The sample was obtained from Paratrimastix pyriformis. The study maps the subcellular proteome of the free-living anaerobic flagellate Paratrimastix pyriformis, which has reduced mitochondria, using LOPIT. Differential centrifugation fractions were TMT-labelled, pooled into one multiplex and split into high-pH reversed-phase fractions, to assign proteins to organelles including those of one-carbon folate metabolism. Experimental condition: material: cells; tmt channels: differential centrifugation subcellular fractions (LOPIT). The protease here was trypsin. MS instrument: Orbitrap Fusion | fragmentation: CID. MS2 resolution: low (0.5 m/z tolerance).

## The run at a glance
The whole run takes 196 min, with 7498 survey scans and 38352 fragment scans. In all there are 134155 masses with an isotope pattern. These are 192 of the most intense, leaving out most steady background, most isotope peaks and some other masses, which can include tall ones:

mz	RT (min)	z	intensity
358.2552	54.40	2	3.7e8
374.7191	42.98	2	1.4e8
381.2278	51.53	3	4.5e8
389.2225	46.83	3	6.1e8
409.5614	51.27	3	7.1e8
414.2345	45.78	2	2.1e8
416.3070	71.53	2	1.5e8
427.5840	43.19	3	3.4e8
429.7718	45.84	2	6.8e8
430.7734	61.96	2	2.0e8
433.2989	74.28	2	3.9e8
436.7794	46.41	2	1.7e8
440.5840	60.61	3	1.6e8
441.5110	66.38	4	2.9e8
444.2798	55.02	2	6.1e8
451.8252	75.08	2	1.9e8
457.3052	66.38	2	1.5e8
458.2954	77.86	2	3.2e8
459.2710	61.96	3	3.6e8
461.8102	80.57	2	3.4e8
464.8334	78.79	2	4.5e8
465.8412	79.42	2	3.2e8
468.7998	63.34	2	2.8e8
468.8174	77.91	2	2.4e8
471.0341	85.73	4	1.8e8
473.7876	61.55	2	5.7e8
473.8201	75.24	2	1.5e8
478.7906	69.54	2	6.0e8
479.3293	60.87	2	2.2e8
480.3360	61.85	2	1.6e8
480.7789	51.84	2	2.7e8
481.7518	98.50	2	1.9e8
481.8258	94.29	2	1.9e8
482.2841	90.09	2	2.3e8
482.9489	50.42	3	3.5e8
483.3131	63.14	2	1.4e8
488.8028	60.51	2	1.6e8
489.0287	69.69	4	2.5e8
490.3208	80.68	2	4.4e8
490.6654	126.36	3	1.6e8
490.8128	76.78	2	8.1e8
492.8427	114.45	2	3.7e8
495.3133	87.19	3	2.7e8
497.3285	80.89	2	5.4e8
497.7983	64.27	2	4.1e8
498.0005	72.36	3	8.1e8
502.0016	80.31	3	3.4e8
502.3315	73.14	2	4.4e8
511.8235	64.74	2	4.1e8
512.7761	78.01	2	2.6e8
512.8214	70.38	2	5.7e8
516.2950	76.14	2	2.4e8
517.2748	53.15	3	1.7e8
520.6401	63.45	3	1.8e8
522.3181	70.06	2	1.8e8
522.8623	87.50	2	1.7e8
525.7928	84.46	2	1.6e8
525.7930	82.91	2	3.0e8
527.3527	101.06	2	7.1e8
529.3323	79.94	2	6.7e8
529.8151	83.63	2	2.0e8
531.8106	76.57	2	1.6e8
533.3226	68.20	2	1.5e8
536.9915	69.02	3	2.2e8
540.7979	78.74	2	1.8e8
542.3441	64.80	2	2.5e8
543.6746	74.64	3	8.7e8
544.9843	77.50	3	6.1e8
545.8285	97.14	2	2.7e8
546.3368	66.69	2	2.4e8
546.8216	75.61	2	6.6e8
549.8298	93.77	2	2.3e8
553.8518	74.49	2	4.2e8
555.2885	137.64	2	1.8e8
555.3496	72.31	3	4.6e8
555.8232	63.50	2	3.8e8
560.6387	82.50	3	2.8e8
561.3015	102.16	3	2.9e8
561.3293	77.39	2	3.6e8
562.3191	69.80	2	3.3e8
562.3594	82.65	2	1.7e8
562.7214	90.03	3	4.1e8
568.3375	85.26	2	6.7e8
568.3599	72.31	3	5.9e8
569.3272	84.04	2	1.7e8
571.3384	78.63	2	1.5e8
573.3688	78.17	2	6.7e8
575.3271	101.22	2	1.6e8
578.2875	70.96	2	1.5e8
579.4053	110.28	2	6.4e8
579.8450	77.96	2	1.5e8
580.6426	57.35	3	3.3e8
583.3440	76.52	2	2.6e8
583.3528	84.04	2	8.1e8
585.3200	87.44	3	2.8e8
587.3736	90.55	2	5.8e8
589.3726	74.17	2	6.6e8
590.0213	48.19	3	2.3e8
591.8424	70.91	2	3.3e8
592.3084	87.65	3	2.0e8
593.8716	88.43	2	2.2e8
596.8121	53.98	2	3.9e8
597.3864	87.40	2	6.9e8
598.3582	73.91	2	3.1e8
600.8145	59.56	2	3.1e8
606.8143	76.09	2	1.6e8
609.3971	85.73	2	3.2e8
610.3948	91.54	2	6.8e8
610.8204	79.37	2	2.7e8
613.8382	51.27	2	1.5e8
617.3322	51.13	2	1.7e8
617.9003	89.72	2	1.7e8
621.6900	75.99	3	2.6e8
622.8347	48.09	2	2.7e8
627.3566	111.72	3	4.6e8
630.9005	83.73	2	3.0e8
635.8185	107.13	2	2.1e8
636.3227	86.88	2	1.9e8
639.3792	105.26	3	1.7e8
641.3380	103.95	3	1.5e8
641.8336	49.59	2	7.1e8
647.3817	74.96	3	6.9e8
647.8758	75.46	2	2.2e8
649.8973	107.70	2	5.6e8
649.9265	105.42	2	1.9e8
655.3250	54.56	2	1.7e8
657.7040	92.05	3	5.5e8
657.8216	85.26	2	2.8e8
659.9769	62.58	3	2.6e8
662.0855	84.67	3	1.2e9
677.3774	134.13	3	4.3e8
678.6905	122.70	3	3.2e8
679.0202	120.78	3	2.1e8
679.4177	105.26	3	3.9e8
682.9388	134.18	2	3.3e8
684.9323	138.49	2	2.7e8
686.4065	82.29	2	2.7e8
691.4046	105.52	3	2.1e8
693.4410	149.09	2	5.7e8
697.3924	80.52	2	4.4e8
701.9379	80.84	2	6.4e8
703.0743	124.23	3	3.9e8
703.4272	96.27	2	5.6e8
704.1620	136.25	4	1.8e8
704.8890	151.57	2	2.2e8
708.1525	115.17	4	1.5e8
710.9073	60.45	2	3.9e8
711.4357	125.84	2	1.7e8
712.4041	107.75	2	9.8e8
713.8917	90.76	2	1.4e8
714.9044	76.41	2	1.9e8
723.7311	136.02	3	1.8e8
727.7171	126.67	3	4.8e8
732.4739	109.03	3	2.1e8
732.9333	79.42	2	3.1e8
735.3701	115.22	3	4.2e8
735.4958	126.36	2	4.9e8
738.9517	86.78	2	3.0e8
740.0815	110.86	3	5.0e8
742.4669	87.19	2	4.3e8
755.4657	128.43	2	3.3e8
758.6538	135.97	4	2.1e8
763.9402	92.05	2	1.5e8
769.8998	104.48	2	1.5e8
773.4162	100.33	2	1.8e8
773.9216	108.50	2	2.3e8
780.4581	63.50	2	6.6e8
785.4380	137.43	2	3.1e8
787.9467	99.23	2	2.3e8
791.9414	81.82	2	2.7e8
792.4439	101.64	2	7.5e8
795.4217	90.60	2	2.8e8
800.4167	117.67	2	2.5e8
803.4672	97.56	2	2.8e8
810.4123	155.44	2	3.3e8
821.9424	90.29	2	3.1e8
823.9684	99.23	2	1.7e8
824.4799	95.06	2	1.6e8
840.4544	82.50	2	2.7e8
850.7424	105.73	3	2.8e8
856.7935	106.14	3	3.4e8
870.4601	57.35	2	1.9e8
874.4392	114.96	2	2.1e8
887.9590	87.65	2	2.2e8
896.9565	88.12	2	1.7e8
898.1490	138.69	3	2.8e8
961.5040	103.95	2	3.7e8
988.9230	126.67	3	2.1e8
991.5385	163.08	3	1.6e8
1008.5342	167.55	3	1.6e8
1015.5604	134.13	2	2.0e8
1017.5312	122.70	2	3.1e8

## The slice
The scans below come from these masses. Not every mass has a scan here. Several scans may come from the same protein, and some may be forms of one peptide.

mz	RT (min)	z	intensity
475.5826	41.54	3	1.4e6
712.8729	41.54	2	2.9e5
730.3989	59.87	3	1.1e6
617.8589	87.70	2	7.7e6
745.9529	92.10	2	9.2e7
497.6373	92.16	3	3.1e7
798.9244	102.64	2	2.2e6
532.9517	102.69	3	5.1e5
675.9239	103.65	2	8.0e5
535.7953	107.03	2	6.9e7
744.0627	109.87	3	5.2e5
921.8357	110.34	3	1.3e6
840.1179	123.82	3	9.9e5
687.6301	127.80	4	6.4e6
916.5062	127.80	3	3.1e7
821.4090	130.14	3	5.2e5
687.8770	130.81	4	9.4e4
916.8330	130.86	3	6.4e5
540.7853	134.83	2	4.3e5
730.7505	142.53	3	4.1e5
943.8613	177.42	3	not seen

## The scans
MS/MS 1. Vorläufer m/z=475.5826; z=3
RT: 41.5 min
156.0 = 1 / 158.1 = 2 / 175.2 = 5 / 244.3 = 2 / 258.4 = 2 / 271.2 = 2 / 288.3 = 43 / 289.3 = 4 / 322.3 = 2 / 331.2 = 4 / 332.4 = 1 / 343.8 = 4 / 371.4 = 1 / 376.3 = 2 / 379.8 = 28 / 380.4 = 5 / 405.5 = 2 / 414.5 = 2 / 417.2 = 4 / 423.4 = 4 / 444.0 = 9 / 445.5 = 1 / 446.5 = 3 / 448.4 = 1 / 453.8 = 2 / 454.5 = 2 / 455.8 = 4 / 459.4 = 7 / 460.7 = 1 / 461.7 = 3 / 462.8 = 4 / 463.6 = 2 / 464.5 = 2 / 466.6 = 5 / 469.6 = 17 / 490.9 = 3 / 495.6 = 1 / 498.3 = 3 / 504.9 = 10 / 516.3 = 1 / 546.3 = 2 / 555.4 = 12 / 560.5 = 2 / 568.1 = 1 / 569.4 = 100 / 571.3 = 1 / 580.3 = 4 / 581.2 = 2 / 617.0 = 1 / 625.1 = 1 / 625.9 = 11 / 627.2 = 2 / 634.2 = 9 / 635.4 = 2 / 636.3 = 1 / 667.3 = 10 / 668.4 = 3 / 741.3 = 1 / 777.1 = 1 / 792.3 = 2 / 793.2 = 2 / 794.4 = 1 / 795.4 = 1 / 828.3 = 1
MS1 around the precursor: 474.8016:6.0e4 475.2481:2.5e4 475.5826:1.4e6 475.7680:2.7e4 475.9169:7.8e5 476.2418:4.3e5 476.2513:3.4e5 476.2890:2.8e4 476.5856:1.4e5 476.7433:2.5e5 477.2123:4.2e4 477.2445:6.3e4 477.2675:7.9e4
Likeliest peptide: [TMT6plex]-REQDSYELR
Match confidence: 99%
Source protein: Dolichyl-diphosphooligosaccharide--protein glycosyltransferase subunit 1 (PAPYR_1777, A0ABQ8UTC9)
Peak labels: 175.2 y1 | 271.2 y2-NH3 | 288.3 y2 | 379.8 b4++ | 417.2 y3 | 423.4 b5++ | 455.8 y7++ | 469.6 p-H2O+++ | 498.3 b2-NH3 | 504.9 b6++ | 569.4 b7++ | 580.3 y4 | 581.2 y4 isotope | 625.9 b8++ | 667.3 y5 | 668.4 y5 isotope

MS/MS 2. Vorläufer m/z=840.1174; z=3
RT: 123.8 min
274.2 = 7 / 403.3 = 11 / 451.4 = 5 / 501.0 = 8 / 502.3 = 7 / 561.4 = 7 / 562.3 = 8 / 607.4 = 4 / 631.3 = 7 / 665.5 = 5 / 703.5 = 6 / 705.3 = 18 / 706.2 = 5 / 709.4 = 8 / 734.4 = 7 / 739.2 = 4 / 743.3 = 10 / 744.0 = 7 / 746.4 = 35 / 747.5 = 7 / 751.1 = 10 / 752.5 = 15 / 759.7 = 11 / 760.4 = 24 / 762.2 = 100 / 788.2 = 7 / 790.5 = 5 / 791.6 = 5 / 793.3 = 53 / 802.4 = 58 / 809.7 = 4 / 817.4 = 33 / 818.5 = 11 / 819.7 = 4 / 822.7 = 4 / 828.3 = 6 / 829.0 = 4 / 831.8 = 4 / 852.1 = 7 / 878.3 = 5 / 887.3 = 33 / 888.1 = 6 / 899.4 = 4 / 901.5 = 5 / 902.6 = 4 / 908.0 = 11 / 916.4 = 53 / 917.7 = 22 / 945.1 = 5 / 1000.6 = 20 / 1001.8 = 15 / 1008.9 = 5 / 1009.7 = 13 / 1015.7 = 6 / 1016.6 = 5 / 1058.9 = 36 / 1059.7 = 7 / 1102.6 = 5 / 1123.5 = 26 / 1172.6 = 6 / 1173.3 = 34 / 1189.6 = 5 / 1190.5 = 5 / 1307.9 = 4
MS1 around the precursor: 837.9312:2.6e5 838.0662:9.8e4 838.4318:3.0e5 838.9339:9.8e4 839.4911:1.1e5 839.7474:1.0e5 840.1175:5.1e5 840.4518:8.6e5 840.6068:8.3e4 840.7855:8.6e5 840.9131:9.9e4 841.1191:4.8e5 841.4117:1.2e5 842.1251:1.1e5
Likeliest peptide: GAHQLVVPVVPTMSSVVADEVEVR
Match confidence: 99%
Source protein: Dolichyl-diphosphooligosaccharide--protein glycosyltransferase subunit 1 (PAPYR_1777, A0ABQ8UTC9)
Peak labels: 274.2 y2 | 403.3 y3 | 451.4 b9++ | 502.3 y4 | 631.3 y5 | 665.5 b13++ | 705.3 b7 | 706.2 b7 isotope | 743.3 b15-H2O++ | 746.4 y6 | 747.5 y6 isotope | 751.1 y14-H2O++ | 752.5 b15++ | 760.4 y14++ | 793.3 b16-H2O++ or b16-NH3++ | 802.4 b8 | 809.7 y15++ | 817.4 y7 | 818.5 y7 isotope | 887.3 b18++ | 901.5 b9 | 908.0 y17++ | 916.4 y8 | 1000.6 b10 | 1001.8 b10 isotope | 1008.9 b20++ | 1015.7 y9 | 1016.6 y9 isotope | 1058.9 b21++ | 1102.6 y10 | 1123.5 b22++ | 1189.6 y11 | 1190.5 y11 isotope

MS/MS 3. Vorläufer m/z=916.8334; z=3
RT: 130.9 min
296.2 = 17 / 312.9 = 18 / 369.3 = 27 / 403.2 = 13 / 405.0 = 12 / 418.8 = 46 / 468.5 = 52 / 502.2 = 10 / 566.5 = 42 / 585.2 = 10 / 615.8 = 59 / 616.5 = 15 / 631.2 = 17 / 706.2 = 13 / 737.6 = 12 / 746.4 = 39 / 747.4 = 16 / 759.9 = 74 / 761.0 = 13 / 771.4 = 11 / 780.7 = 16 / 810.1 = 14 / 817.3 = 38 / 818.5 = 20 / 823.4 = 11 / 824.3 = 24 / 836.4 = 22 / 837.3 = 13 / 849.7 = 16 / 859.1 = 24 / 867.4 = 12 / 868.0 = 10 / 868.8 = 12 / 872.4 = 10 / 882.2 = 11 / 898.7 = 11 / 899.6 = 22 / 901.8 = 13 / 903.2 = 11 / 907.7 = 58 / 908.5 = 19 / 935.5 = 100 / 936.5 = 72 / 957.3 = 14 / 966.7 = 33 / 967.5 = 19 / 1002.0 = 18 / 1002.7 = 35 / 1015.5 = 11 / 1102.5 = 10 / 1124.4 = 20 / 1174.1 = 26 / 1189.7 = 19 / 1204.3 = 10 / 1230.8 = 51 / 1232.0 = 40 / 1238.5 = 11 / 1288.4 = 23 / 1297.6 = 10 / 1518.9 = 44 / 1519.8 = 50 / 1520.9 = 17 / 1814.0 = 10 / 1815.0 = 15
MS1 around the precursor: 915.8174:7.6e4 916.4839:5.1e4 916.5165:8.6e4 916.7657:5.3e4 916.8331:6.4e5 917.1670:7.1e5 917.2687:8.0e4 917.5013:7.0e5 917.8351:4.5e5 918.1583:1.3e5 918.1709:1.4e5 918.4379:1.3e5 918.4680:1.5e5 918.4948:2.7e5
Compared with scan 2, the neutral mass is about 230.15 Da heavier. The peaks in common include that scan's y5, y6, y7, y9, y10, y11, y14++ and y17++. Moved by the same mass, divided by the ion's charge: that scan's b7 to 935.5, b9++ to 566.5, b10 to 1230.8, b13++ to 780.7, b15++ to 867.4.
Likeliest peptide: [TMT6plex]-GAHQ[Deamidated]LVVPVVPTMSSVVADEVEVR
Match confidence: 90%
Source protein: Dolichyl-diphosphooligosaccharide--protein glycosyltransferase subunit 1 (PAPYR_1777, A0ABQ8UTC9)
Peak labels: 312.9 b4++ | 369.3 b5++ | 403.2 y3 | 418.8 b6++ | 468.5 b7++ | 502.2 y4 | 566.5 b9++ | 615.8 b10++ | 631.2 y5 | 746.4 y6 | 747.4 y6 isotope | 759.9 y14++ | 771.4 b13-H2O++ | 780.7 b13++ | 817.3 y7 | 824.3 b14++ | 836.4 b6 | 837.3 b6 isotope | 867.4 b15++ | 907.7 y17++ | 935.5 b7 | 936.5 b7 isotope | 957.3 y18++ | 966.7 b17++ | 1002.0 b18++ | 1015.5 y9 | 1102.5 y10 | 1124.4 b20++ | 1174.1 b21++ | 1189.7 y11 | 1230.8 b10 | 1232.0 b10 isotope | 1238.5 b22++ | 1518.9 y14 | 1519.8 y14 isotope | 1814.0 y17 | 1815.0 b16-H2O

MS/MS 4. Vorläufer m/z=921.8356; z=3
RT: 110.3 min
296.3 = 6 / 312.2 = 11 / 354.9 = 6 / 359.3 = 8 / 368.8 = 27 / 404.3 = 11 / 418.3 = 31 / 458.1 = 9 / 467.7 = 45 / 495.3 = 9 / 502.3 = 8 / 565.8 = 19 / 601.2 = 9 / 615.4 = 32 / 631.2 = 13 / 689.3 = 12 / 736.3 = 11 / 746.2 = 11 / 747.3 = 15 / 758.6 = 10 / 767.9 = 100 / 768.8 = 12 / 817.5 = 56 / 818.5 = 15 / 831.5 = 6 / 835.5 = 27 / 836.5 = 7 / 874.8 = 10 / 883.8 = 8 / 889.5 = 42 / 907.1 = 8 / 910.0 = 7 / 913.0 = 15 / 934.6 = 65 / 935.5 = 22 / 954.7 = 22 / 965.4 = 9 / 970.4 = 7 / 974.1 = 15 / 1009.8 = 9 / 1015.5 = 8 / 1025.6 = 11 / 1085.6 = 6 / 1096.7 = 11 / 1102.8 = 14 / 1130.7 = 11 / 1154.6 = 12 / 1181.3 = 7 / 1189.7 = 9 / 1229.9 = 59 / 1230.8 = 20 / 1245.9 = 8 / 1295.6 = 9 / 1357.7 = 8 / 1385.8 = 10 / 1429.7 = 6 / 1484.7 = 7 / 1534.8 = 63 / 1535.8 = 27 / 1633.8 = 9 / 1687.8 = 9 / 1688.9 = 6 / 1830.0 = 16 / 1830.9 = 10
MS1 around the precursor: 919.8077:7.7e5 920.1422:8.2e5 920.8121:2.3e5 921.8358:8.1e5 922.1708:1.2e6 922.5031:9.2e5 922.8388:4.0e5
Compared with scan 2, the neutral mass is about 245.15 Da heavier. Shared peaks include that scan's y4, y7, y9 and y11. Shifted by that mass, divided by the ion's charge: that scan's b15++ to 874.8, b18++ to 1009.8, b21++ to 1181.3, b22++ to 1245.9.
Likeliest peptide: [TMT6plex]-GAHQLVVPVVPTM[Oxidation]SSVVADEVEVR
Match confidence: 99%
Source protein: Dolichyl-diphosphooligosaccharide--protein glycosyltransferase subunit 1 (PAPYR_1777, A0ABQ8UTC9)
Peak labels: 312.2 b4++ | 368.8 b5++ | 418.3 b6++ | 467.7 b7++ | 495.3 b3 | 502.3 y4 | 565.8 b9++ | 615.4 b10++ | 767.9 y14++ | 817.5 y7 | 831.5 b14++ | 835.5 b6 | 836.5 b6 isotope | 874.8 b15++ | 934.6 b7 | 935.5 b7 isotope | 965.4 y18++ or b17-H2O++ | 974.1 b17++ | 1009.8 b18++ | 1015.5 y9 | 1085.6 y10-NH3 | 1102.8 y10 or a9 | 1130.7 b9 | 1181.3 b21++ | 1189.7 y11 | 1229.9 b10 | 1230.8 b10 isotope | 1245.9 b22++ | 1295.6 b23++ | 1534.8 y14 | 1535.8 y14 isotope | 1633.8 y15 | 1830.0 y17 | 1830.9 y17 isotope

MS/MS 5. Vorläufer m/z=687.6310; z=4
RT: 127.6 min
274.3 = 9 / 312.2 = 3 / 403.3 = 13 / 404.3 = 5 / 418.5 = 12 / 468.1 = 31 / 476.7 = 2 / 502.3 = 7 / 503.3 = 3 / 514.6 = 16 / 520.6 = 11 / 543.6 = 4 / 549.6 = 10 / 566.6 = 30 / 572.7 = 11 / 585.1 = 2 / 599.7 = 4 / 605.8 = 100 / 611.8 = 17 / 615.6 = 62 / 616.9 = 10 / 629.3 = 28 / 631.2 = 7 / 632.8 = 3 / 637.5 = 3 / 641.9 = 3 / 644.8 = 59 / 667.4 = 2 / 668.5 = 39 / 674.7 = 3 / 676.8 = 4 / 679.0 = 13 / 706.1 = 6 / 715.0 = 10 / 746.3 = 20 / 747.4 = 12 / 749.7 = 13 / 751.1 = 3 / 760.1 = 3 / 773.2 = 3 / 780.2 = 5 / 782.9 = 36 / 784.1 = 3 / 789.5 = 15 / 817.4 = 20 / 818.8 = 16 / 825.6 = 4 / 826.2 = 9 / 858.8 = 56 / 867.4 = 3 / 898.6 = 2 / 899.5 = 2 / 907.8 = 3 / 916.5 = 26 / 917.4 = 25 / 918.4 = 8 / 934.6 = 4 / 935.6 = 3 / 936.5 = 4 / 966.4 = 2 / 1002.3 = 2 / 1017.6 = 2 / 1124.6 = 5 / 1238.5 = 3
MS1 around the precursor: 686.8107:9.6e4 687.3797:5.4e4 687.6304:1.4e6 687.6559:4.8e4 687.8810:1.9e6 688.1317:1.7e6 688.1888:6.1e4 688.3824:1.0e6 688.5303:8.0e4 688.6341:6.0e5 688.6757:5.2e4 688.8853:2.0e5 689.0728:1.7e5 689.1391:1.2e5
Compared with scan 2, the neutral mass is about 229.16 Da heavier. Recurring here: that scan's y2, y3, y4, y5, y6, y7, y8 and y14++. Moved by the same mass, divided by the ion's charge: that scan's b7 to 934.6, b13++ to 780.2.
Likeliest peptide: [TMT6plex]-GAHQLVVPVVPTMSSVVADEVEVR
Match confidence: 99%
Source protein: Dolichyl-diphosphooligosaccharide--protein glycosyltransferase subunit 1 (PAPYR_1777, A0ABQ8UTC9)
Peak labels: 274.3 y2 | 312.2 b4++ | 403.3 y3 | 418.5 b6++ | 468.1 b7++ | 502.3 y4 | 503.3 y4 isotope | 615.6 b10++ | 631.2 y5 | 746.3 y6 | 760.1 y14++ | 780.2 b13++ | 817.4 y7 | 858.8 y16++ | 916.5 y8 | 934.6 b7 | 935.6 b7 isotope

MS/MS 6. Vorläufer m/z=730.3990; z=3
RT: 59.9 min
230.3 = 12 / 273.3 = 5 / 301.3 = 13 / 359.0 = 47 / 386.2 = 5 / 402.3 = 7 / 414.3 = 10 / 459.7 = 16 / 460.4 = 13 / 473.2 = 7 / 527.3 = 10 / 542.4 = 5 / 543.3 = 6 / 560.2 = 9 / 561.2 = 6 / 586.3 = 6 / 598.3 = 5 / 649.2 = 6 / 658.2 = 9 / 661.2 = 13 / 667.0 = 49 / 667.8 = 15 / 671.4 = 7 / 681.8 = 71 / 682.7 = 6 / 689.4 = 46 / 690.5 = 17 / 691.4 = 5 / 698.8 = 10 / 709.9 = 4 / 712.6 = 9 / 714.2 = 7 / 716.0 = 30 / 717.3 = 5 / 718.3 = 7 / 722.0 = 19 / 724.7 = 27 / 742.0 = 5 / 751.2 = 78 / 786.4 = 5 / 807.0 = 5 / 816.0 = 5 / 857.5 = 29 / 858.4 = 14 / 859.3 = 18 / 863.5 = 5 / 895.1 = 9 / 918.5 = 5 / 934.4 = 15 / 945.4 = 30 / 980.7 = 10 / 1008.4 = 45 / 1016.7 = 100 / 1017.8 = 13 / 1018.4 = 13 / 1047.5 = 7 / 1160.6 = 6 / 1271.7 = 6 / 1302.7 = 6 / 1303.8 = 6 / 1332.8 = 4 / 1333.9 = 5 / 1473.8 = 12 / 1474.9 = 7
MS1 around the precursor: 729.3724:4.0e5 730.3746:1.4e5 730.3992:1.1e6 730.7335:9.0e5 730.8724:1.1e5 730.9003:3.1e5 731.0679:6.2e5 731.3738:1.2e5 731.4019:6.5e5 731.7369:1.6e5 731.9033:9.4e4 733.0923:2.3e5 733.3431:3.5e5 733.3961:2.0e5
Likeliest peptide: [TMT6plex]-ATASEPAPTSESDIAK[TMT6plex]R
Match confidence: 99%
Source protein: Dolichyl-diphosphooligosaccharide--protein glycosyltransferase subunit 1 (PAPYR_1777, A0ABQ8UTC9)
Peak labels: 273.3 a1 | 301.3 b1 | 359.0 y4++ | 402.3 b2 | 459.7 y6++ | 473.2 b3 | 542.4 b4-H2O | 560.2 b4 | 586.3 y3-NH3 | 667.0 y10++ | 689.4 b5 | 690.5 b5 isotope | 724.7 p-H2O+++ | 742.0 y12-H2O++ | 751.2 y12++ | 786.4 b6 | 857.5 b7 | 858.4 b7 isotope | 859.3 y14++ | 918.5 y6 | 945.4 y16++ | 1008.4 b16++ | 1047.5 y7 | 1271.7 b11 | 1332.8 y10 | 1473.8 b13 | 1474.9 b13 isotope

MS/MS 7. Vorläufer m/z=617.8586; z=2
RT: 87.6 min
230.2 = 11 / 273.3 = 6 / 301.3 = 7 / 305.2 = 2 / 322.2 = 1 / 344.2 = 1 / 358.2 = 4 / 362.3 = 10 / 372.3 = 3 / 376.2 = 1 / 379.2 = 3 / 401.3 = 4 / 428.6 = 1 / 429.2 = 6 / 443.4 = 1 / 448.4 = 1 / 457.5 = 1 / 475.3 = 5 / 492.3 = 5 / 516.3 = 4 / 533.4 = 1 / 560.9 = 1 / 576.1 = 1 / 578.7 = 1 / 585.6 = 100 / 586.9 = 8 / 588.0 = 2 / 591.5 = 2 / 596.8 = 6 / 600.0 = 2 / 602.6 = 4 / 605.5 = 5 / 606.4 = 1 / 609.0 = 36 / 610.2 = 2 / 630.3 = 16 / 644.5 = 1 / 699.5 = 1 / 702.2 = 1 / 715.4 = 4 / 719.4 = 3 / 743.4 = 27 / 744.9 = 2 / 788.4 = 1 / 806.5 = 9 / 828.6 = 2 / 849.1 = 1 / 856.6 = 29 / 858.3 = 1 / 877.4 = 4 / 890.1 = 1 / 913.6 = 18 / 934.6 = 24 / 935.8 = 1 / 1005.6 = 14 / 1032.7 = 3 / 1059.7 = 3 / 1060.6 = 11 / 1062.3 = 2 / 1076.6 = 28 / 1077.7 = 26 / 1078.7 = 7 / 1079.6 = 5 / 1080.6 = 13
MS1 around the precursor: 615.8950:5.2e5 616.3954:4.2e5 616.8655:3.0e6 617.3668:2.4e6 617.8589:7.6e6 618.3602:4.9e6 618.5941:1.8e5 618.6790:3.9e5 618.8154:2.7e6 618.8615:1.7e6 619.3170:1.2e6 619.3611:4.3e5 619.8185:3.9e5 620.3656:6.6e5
Likeliest peptide: [TMT6plex]-AGASNLIGFR
Match confidence: 99%
Source protein: Dolichyl-diphosphooligosaccharide--protein glycosyltransferase subunit 1 (PAPYR_1777, A0ABQ8UTC9)
Peak labels: 273.3 a1 | 301.3 b1 | 305.2 y2-NH3 | 322.2 y2 | 358.2 b2 | 362.3 y3-NH3 | 379.2 y3 | 401.3 a3 | 429.2 b3 | 475.3 y4-NH3 | 492.3 y4 | 516.3 b4 | 605.5 y5 | 606.4 y5 isotope | 609.0 p-H2O++ | 630.3 b5 | 719.4 y6 | 743.4 b6 | 806.5 y7 | 856.6 b7 | 877.4 y8 | 913.6 b8 | 934.6 y9 | 1032.7 a9 | 1060.6 b9

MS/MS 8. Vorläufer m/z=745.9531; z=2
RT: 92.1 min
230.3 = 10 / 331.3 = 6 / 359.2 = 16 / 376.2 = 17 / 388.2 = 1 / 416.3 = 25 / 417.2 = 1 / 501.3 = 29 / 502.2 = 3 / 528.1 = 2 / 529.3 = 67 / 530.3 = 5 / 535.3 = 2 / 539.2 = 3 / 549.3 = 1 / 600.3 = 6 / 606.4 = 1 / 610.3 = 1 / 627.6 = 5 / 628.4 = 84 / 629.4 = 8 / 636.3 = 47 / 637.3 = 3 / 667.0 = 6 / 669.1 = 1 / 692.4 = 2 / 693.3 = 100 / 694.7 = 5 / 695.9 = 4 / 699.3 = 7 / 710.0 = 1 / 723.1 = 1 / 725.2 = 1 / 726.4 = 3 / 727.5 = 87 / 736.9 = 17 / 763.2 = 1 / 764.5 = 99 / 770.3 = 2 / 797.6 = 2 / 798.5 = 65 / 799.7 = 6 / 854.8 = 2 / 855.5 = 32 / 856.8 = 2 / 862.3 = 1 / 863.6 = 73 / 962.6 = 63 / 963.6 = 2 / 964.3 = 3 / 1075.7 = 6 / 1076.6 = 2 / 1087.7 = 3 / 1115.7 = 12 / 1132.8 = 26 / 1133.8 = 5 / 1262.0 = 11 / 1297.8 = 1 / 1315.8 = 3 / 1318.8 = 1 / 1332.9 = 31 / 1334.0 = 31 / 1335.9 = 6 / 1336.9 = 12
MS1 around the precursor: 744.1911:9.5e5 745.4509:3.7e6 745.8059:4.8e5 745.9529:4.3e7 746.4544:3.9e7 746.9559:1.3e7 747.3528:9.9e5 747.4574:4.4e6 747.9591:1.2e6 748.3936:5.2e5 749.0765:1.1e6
Likeliest peptide: [TMT6plex]-EGIVVAGPYK[TMT6plex]
Match confidence: 99%
Source protein: Dolichyl-diphosphooligosaccharide--protein glycosyltransferase subunit 1 (PAPYR_1777, A0ABQ8UTC9)
Peak labels: 331.3 a1 | 359.2 b1 | 376.2 y1 | 416.3 b2 | 417.2 b2 isotope | 501.3 a3 | 529.3 b3 | 530.3 b3 isotope | 539.2 y2 | 600.3 a4 | 628.4 b4 | 629.4 b4 isotope | 636.3 y3 | 637.3 y3 isotope | 693.3 y4 | 727.5 b5 | 736.9 p-H2O++ | 764.5 y5 | 798.5 b6 | 855.5 b7 | 863.6 y6 | 962.6 y7 | 963.6 y7 isotope | 1075.7 y8 | 1076.6 y8 isotope | 1087.7 a9 | 1115.7 b9 or y9-NH3 | 1132.8 y9 | 1133.8 y9 isotope

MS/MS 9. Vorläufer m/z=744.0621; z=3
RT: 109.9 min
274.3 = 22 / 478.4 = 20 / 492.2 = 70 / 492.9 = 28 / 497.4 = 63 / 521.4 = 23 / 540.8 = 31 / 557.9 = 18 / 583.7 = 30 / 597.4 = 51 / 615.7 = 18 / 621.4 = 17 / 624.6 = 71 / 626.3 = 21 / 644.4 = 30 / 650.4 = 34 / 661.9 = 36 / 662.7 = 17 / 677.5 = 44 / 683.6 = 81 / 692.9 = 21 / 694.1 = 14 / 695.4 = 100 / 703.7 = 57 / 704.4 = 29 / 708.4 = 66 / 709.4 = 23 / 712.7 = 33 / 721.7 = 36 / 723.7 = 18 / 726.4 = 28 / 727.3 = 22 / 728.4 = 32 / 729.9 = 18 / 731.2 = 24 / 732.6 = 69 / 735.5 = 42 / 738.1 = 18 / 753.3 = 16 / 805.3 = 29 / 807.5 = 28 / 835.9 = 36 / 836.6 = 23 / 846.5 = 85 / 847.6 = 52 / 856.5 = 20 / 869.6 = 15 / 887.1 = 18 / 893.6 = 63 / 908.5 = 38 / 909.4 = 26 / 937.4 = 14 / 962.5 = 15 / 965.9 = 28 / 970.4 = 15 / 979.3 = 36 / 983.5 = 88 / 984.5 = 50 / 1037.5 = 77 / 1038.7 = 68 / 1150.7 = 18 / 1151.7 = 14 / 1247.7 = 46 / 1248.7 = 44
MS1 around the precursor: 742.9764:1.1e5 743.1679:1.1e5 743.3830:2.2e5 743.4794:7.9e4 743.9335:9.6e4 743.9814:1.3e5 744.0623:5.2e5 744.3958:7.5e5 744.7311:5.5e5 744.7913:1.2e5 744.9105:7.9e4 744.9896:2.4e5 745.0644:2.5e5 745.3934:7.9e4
Likeliest peptide: [TMT6plex]-QYPLDHPIETVSAFEVR
Match confidence: 99%
Source protein: Dolichyl-diphosphooligosaccharide--protein glycosyltransferase subunit 1 (PAPYR_1777, A0ABQ8UTC9)
Peak labels: 274.3 y2 | 492.2 b6++ | 540.8 b7++ | 597.4 b8++ | 621.4 y5 | 624.6 y11++ | 661.9 b9++ | 692.9 y12++ | 708.4 y6 | 709.4 y6 isotope | 712.7 b10++ | 738.1 p-H2O+++ | 807.5 y7 | 846.5 b5 | 847.6 b5 isotope | 908.5 y8 | 909.4 y8 isotope | 937.4 y16++ | 979.3 b15++ | 983.5 b6 | 984.5 b6 isotope | 1037.5 y9 | 1150.7 y10 | 1151.7 y10 isotope | 1247.7 y11 | 1248.7 y11 isotope

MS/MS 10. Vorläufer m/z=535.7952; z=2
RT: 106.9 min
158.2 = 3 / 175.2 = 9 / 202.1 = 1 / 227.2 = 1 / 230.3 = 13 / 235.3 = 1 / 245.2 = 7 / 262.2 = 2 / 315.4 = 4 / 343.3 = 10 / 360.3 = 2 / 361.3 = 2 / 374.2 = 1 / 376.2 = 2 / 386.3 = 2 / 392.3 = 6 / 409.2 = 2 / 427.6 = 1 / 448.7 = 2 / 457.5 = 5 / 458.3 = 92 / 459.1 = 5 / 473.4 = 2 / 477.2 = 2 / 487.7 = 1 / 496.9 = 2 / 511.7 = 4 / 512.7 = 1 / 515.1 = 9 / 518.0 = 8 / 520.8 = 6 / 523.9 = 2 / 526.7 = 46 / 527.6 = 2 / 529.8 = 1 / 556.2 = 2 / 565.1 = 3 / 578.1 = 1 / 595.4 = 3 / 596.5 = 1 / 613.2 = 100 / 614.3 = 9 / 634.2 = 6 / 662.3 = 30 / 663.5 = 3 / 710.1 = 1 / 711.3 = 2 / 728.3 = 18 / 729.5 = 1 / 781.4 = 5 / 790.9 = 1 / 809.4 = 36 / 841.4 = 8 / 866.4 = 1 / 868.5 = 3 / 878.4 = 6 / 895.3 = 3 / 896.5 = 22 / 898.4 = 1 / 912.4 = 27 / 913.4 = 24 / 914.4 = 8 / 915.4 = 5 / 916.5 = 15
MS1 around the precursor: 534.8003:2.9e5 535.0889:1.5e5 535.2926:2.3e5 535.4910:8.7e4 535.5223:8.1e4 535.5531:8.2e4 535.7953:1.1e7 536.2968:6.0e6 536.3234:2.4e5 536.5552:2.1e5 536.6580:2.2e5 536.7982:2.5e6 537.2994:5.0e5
Likeliest peptide: [TMT6plex]-LDGFFSR
Match confidence: 99%
Source protein: Dolichyl-diphosphooligosaccharide--protein glycosyltransferase subunit 1 (PAPYR_1777, A0ABQ8UTC9)
Peak labels: 175.2 y1 | 343.3 b1 | 409.2 y3 | 458.3 b2 | 459.1 b2 isotope | 526.7 p-H2O++ | 556.2 y4 | 595.4 y5-H2O | 596.5 y5-H2O isotope | 613.2 y5 | 614.3 y5 isotope | 662.3 b4 | 663.5 b4 isotope | 711.3 y6-NH3 | 728.3 y6 | 781.4 a5 | 809.4 b5 | 868.5 a6 | 878.4 b6-H2O | 896.5 b6

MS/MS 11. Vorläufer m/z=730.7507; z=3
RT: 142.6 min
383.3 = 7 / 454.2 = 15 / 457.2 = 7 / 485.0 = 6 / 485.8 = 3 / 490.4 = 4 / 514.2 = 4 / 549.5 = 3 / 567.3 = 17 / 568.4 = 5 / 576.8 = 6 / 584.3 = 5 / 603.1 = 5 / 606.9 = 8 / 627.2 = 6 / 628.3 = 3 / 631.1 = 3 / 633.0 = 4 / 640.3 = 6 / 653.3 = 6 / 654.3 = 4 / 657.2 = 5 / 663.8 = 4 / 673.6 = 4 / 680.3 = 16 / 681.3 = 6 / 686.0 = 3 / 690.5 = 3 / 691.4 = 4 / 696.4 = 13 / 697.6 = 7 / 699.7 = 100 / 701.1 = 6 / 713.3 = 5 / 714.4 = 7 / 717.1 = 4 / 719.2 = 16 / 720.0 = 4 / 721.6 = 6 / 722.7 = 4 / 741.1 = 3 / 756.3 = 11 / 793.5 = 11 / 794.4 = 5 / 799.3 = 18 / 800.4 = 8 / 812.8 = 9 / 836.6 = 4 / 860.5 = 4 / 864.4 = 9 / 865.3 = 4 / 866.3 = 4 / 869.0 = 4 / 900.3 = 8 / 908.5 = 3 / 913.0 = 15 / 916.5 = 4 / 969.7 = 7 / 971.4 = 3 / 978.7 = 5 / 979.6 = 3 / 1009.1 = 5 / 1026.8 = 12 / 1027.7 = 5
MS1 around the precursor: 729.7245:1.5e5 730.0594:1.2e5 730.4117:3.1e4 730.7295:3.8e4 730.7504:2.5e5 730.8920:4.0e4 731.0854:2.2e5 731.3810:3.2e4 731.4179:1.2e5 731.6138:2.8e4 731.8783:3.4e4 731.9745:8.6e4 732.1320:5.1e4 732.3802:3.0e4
Likeliest peptide: [TMT6plex]-GAVGLGDLGGWNALLLAAHR
Match confidence: 99%
Source protein: Uncharacterized protein (PAPYR_4343, A0ABQ8UK63)
Peak labels: 454.2 y4 | 457.2 b3 | 567.3 y5 | 568.4 y5 isotope | 606.9 b11++ | 627.2 b5 | 628.3 b5 isotope | 680.3 y6 | 681.3 y6 isotope | 696.4 y13++ | 699.7 b13++ | 756.3 b14++ | 793.5 y7 | 794.4 y7 isotope | 799.3 b7 | 800.4 b7 isotope | 812.8 b15++ | 864.4 y8 | 865.3 y8 isotope | 969.7 b9 | 978.7 y9 | 979.6 y9 isotope | 1026.8 b10 | 1027.7 b10 isotope

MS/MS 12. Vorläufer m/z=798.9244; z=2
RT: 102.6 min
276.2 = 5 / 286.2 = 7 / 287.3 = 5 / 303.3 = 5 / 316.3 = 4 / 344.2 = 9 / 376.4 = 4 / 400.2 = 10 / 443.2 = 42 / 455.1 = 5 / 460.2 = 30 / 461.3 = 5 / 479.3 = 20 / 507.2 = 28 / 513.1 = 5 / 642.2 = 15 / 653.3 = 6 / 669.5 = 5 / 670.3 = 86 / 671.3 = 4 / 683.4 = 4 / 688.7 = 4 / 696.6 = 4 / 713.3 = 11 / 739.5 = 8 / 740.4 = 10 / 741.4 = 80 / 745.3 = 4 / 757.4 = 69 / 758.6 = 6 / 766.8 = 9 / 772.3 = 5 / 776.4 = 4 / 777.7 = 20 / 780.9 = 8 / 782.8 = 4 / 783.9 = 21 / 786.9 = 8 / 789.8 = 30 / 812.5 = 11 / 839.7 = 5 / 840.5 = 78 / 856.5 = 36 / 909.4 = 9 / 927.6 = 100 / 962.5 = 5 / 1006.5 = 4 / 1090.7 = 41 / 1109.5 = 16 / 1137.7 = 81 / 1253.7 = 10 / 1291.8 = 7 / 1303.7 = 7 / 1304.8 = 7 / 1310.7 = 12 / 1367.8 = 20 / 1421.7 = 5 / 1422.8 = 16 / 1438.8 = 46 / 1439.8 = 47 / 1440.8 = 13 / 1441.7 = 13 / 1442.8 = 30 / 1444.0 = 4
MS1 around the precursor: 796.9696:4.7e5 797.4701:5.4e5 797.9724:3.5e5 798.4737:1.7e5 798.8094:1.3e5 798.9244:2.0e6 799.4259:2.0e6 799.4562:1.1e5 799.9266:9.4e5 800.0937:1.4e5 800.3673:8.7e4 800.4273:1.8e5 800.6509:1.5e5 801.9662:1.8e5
Likeliest peptide: [TMT6plex]-GGYYAVSPLPGMR
Match confidence: 99%
Source protein: Smpdl3a protein (PAPYR_9755, A0ABQ8U7H0)
Peak labels: 316.3 a2 | 344.2 b2 | 443.2 y4-NH3 | 460.2 y4 | 461.3 y4 isotope | 479.3 a3 | 507.2 b3 | 642.2 a4 | 670.3 b4 or y6 | 713.3 a5 | 739.5 y7-H2O | 740.4 y7-NH3 | 741.4 b5 | 757.4 y7 | 758.6 y7 isotope | 789.8 p-H2O++ | 812.5 a6 | 840.5 b6 | 856.5 y8 | 909.4 b7-H2O | 927.6 y9 | 1006.5 b8-H2O | 1090.7 y10 | 1137.7 b9 | 1253.7 y11 | 1291.8 b11 | 1310.7 y12 | 1422.8 b12

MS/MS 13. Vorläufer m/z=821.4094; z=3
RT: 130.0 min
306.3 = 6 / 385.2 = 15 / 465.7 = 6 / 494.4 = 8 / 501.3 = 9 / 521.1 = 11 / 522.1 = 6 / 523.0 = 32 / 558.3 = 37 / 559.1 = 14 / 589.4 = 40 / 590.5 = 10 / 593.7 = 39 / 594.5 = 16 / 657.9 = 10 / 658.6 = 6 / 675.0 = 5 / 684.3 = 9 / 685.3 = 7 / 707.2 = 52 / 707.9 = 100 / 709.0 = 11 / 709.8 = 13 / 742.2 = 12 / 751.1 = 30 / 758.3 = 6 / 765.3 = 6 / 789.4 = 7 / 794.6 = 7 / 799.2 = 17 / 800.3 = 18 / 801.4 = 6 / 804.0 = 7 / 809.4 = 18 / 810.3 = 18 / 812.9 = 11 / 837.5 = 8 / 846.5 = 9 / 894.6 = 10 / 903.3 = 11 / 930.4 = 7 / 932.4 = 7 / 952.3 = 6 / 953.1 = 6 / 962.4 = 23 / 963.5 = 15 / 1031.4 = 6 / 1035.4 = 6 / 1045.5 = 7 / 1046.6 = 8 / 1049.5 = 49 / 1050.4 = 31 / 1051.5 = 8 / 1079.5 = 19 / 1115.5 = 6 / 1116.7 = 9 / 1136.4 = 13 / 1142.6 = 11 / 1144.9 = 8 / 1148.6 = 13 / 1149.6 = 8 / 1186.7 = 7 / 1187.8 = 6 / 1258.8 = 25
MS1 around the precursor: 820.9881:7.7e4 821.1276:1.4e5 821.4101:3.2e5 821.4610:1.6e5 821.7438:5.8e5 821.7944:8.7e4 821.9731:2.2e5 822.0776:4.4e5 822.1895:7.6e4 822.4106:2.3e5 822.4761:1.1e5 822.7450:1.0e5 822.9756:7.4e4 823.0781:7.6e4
Likeliest peptide: [TMT6plex]-M[Oxidation]VIPMLGGAAQVSYDYNTMR
Match confidence: 90%
Could also be: [TMT6plex]-MVIPM[Oxidation]LGGAAQVSYDYNTMR, 5%
Source protein: Dolichyl-diphosphooligosaccharide--protein glycosyltransferase subunit 1 (PAPYR_1777, A0ABQ8UTC9)
Peak labels (first sequence): 306.3 y2 | 521.1 y4 | 523.0 b8++ | 558.3 b9++ | 589.4 b3 | 590.5 b3 isotope | 593.7 b10++ | 657.9 b11++ | 684.3 y5 | 707.2 b12++ | 709.8 y12++ | 742.2 b13-H2O++ | 751.1 b13++ | 789.4 a5 | 799.2 y6 | 930.4 b6 | 962.4 y7 | 963.5 y7 isotope | 1031.4 y8-H2O | 1049.5 y8 | 1050.4 y8 isotope | 1079.5 b18++ | 1115.5 b9 | 1144.9 b19++ | 1148.6 y9 | 1149.6 y9 isotope | 1186.7 b10 | 1187.8 b10 isotope

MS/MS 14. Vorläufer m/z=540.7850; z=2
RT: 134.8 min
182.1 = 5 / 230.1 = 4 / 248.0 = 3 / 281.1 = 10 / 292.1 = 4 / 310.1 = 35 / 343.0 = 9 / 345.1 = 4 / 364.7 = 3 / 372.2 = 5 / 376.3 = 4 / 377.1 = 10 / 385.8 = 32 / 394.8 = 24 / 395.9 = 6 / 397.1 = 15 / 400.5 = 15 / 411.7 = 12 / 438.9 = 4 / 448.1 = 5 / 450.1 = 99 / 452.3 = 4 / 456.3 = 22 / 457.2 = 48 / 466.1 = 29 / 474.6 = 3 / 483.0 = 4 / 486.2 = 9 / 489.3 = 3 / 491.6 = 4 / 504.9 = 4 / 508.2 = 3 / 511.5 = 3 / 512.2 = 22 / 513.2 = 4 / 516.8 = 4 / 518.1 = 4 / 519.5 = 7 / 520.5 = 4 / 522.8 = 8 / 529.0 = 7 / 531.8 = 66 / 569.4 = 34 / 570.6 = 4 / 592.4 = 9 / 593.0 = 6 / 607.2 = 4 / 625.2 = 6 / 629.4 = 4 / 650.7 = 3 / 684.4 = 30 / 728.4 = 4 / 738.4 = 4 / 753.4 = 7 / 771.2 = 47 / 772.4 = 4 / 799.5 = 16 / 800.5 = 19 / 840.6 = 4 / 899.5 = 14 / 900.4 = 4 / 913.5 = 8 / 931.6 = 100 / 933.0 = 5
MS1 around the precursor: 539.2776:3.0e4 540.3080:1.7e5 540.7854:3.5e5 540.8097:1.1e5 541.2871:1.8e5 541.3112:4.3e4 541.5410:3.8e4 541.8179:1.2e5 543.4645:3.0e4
Likeliest peptide: [TMT6plex]-LLLDSC[Carbamidomethyl]M
Match confidence: 99%
Source protein: Dolichyl-diphosphooligosaccharide--protein glycosyltransferase subunit 1 (PAPYR_1777, A0ABQ8UTC9)
Peak labels: 292.1 y2-H2O | 310.1 y2 | 343.0 b1 | 397.1 y3 | 456.3 b2 | 512.2 y4 | 513.2 y4 isotope | 531.8 p-H2O++ | 569.4 b3 | 607.2 y5-H2O | 625.2 y5 | 684.4 b4 | 738.4 y6 | 753.4 b5-H2O | 771.2 b5 | 772.4 b5 isotope | 913.5 b6-H2O | 931.6 b6

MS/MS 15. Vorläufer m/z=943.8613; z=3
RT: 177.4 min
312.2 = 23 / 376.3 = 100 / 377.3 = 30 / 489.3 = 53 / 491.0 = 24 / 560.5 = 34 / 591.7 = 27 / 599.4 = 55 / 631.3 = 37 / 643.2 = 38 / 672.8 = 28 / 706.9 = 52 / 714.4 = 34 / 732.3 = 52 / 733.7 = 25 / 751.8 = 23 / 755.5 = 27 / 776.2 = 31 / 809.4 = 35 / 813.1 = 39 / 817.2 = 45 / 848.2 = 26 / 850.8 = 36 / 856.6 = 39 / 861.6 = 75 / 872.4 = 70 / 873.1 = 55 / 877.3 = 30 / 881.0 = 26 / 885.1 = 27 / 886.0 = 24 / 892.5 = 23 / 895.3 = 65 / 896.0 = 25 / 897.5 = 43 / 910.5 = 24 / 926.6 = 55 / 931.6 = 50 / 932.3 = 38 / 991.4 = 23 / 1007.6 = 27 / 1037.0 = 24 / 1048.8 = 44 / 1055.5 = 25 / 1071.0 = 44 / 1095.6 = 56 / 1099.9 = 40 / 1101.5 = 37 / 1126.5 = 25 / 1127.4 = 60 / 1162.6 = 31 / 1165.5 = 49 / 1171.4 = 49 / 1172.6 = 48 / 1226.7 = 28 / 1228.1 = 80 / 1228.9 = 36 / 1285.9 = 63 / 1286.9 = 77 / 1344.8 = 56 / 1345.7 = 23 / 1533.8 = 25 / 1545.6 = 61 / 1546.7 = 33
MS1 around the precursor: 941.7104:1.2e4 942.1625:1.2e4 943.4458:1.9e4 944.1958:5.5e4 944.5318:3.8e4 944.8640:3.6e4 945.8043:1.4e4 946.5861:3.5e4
Likeliest peptide: [TMT6plex]-EALQSNPDLFSIPDDLITAAIK[TMT6plex]
Match confidence: 99%
Source protein: Uncharacterized protein (PAPYR_4343, A0ABQ8UK63)
Peak labels: 376.3 y1 | 377.3 y1 isotope | 489.3 y2 | 560.5 y3 | 631.3 y4 | 672.8 b10++ | 732.3 y5 | 817.2 y13++ | 872.4 b6 | 1037.0 y17++ | 1055.5 y8-H2O | 1126.5 b19-H2O++ | 1171.4 b20++ | 1228.1 b21++ | 1285.9 y10 | 1344.8 b10 | 1345.7 b10 isotope

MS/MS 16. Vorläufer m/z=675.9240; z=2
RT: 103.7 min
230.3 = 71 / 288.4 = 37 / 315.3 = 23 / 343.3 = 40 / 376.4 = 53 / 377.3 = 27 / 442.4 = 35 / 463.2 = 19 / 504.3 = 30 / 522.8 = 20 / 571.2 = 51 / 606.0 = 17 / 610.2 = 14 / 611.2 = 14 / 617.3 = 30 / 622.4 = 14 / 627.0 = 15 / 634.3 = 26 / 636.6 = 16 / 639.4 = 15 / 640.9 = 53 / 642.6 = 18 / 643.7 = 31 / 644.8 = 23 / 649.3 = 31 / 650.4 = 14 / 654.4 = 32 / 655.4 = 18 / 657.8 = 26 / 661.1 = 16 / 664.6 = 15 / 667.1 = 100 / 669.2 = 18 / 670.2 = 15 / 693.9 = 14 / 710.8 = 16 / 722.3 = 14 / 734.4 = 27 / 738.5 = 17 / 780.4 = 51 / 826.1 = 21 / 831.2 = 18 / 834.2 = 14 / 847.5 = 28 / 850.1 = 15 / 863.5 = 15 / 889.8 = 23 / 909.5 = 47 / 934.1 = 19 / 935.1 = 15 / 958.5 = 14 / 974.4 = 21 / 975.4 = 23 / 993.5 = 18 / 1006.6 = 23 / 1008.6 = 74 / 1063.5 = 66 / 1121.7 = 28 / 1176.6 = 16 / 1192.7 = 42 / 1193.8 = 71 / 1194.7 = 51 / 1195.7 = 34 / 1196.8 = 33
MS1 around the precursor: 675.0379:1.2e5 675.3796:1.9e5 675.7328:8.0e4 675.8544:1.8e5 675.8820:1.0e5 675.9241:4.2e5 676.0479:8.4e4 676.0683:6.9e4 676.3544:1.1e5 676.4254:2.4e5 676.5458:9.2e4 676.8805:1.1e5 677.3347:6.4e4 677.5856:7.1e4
Likeliest peptide: [TMT6plex]-IVEYLQK[TMT6plex]
Match confidence: 99%
Source protein: Tetratricopeptide repeat protein 29 (PAPYR_2413, A0ABQ8UUD7)
Peak labels: 315.3 a1 | 343.3 b1 | 376.4 y1 | 442.4 b2 | 504.3 y2 | 571.2 b3 | 617.3 y3 | 667.1 p-H2O++ | 734.4 b4 | 780.4 y4 | 847.5 b5 | 909.5 y5 | 958.5 b6-NH3 | 975.4 b6 | 1008.6 y6

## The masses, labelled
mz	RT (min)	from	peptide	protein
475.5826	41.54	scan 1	[TMT6plex]-REQDSYELR	Dolichyl-diphosphooligosaccharide--protein glycosyltransferase subunit 1 (A0ABQ8UTC9)
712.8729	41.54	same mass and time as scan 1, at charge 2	[TMT6plex]-REQDSYELR	Dolichyl-diphosphooligosaccharide--protein glycosyltransferase subunit 1 (A0ABQ8UTC9)
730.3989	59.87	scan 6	[TMT6plex]-ATASEPAPTSESDIAK[TMT6plex]R	Dolichyl-diphosphooligosaccharide--protein glycosyltransferase subunit 1 (A0ABQ8UTC9)
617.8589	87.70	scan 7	[TMT6plex]-AGASNLIGFR	Dolichyl-diphosphooligosaccharide--protein glycosyltransferase subunit 1 (A0ABQ8UTC9)
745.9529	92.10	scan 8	[TMT6plex]-EGIVVAGPYK[TMT6plex]	Dolichyl-diphosphooligosaccharide--protein glycosyltransferase subunit 1 (A0ABQ8UTC9)
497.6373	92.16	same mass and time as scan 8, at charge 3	[TMT6plex]-EGIVVAGPYK[TMT6plex]	Dolichyl-diphosphooligosaccharide--protein glycosyltransferase subunit 1 (A0ABQ8UTC9)
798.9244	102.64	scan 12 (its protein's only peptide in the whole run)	[TMT6plex]-GGYYAVSPLPGMR	Smpdl3a protein (A0ABQ8U7H0) (rests on one peptide)
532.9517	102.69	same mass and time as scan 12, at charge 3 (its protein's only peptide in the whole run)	[TMT6plex]-GGYYAVSPLPGMR	Smpdl3a protein (A0ABQ8U7H0) (rests on one peptide)
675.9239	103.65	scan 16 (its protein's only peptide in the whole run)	[TMT6plex]-IVEYLQK[TMT6plex]	Tetratricopeptide repeat protein 29 (A0ABQ8UUD7) (rests on one peptide)
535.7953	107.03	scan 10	[TMT6plex]-LDGFFSR	Dolichyl-diphosphooligosaccharide--protein glycosyltransferase subunit 1 (A0ABQ8UTC9)
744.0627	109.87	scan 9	[TMT6plex]-QYPLDHPIETVSAFEVR	Dolichyl-diphosphooligosaccharide--protein glycosyltransferase subunit 1 (A0ABQ8UTC9)
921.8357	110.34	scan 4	[TMT6plex]-GAHQLVVPVVPTM[Oxidation]SSVVADEVEVR	Dolichyl-diphosphooligosaccharide--protein glycosyltransferase subunit 1 (A0ABQ8UTC9)
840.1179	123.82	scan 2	GAHQLVVPVVPTMSSVVADEVEVR	Dolichyl-diphosphooligosaccharide--protein glycosyltransferase subunit 1 (A0ABQ8UTC9)
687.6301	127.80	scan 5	[TMT6plex]-GAHQLVVPVVPTMSSVVADEVEVR	Dolichyl-diphosphooligosaccharide--protein glycosyltransferase subunit 1 (A0ABQ8UTC9)
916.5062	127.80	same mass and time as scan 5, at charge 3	[TMT6plex]-GAHQLVVPVVPTMSSVVADEVEVR	Dolichyl-diphosphooligosaccharide--protein glycosyltransferase subunit 1 (A0ABQ8UTC9)
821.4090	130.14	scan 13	[TMT6plex]-M[Oxidation]VIPMLGGAAQVSYDYNTMR (site uncertain)	Dolichyl-diphosphooligosaccharide--protein glycosyltransferase subunit 1 (A0ABQ8UTC9)
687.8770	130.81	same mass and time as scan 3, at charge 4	[TMT6plex]-GAHQ[Deamidated]LVVPVVPTMSSVVADEVEVR	Dolichyl-diphosphooligosaccharide--protein glycosyltransferase subunit 1 (A0ABQ8UTC9)
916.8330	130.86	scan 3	[TMT6plex]-GAHQ[Deamidated]LVVPVVPTMSSVVADEVEVR	Dolichyl-diphosphooligosaccharide--protein glycosyltransferase subunit 1 (A0ABQ8UTC9)
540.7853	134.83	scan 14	[TMT6plex]-LLLDSC[Carbamidomethyl]M	Dolichyl-diphosphooligosaccharide--protein glycosyltransferase subunit 1 (A0ABQ8UTC9)
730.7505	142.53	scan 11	[TMT6plex]-GAVGLGDLGGWNALLLAAHR	Uncharacterized protein (A0ABQ8UK63)
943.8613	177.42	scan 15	[TMT6plex]-EALQSNPDLFSIPDDLITAAIK[TMT6plex]	Uncharacterized protein (A0ABQ8UK63)

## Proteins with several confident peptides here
- Scans 1, 2, 3, 4, 5, 6, 7, 8, 9, 10, 13 and 14: 9 peptides of Dolichyl-diphosphooligosaccharide--protein glycosyltransferase subunit 1 (PAPYR_1777, A0ABQ8UTC9). These scans cover residues 112-128, 228-237, 290-296, 384-407, 452-471, 601-625 and 658-674 of its 754 residues.
- Scans 11 and 15: 2 peptides of Uncharacterized protein (PAPYR_4343, A0ABQ8UK63). These scans cover residues 54-75 and 559-578 of its 2561 residues.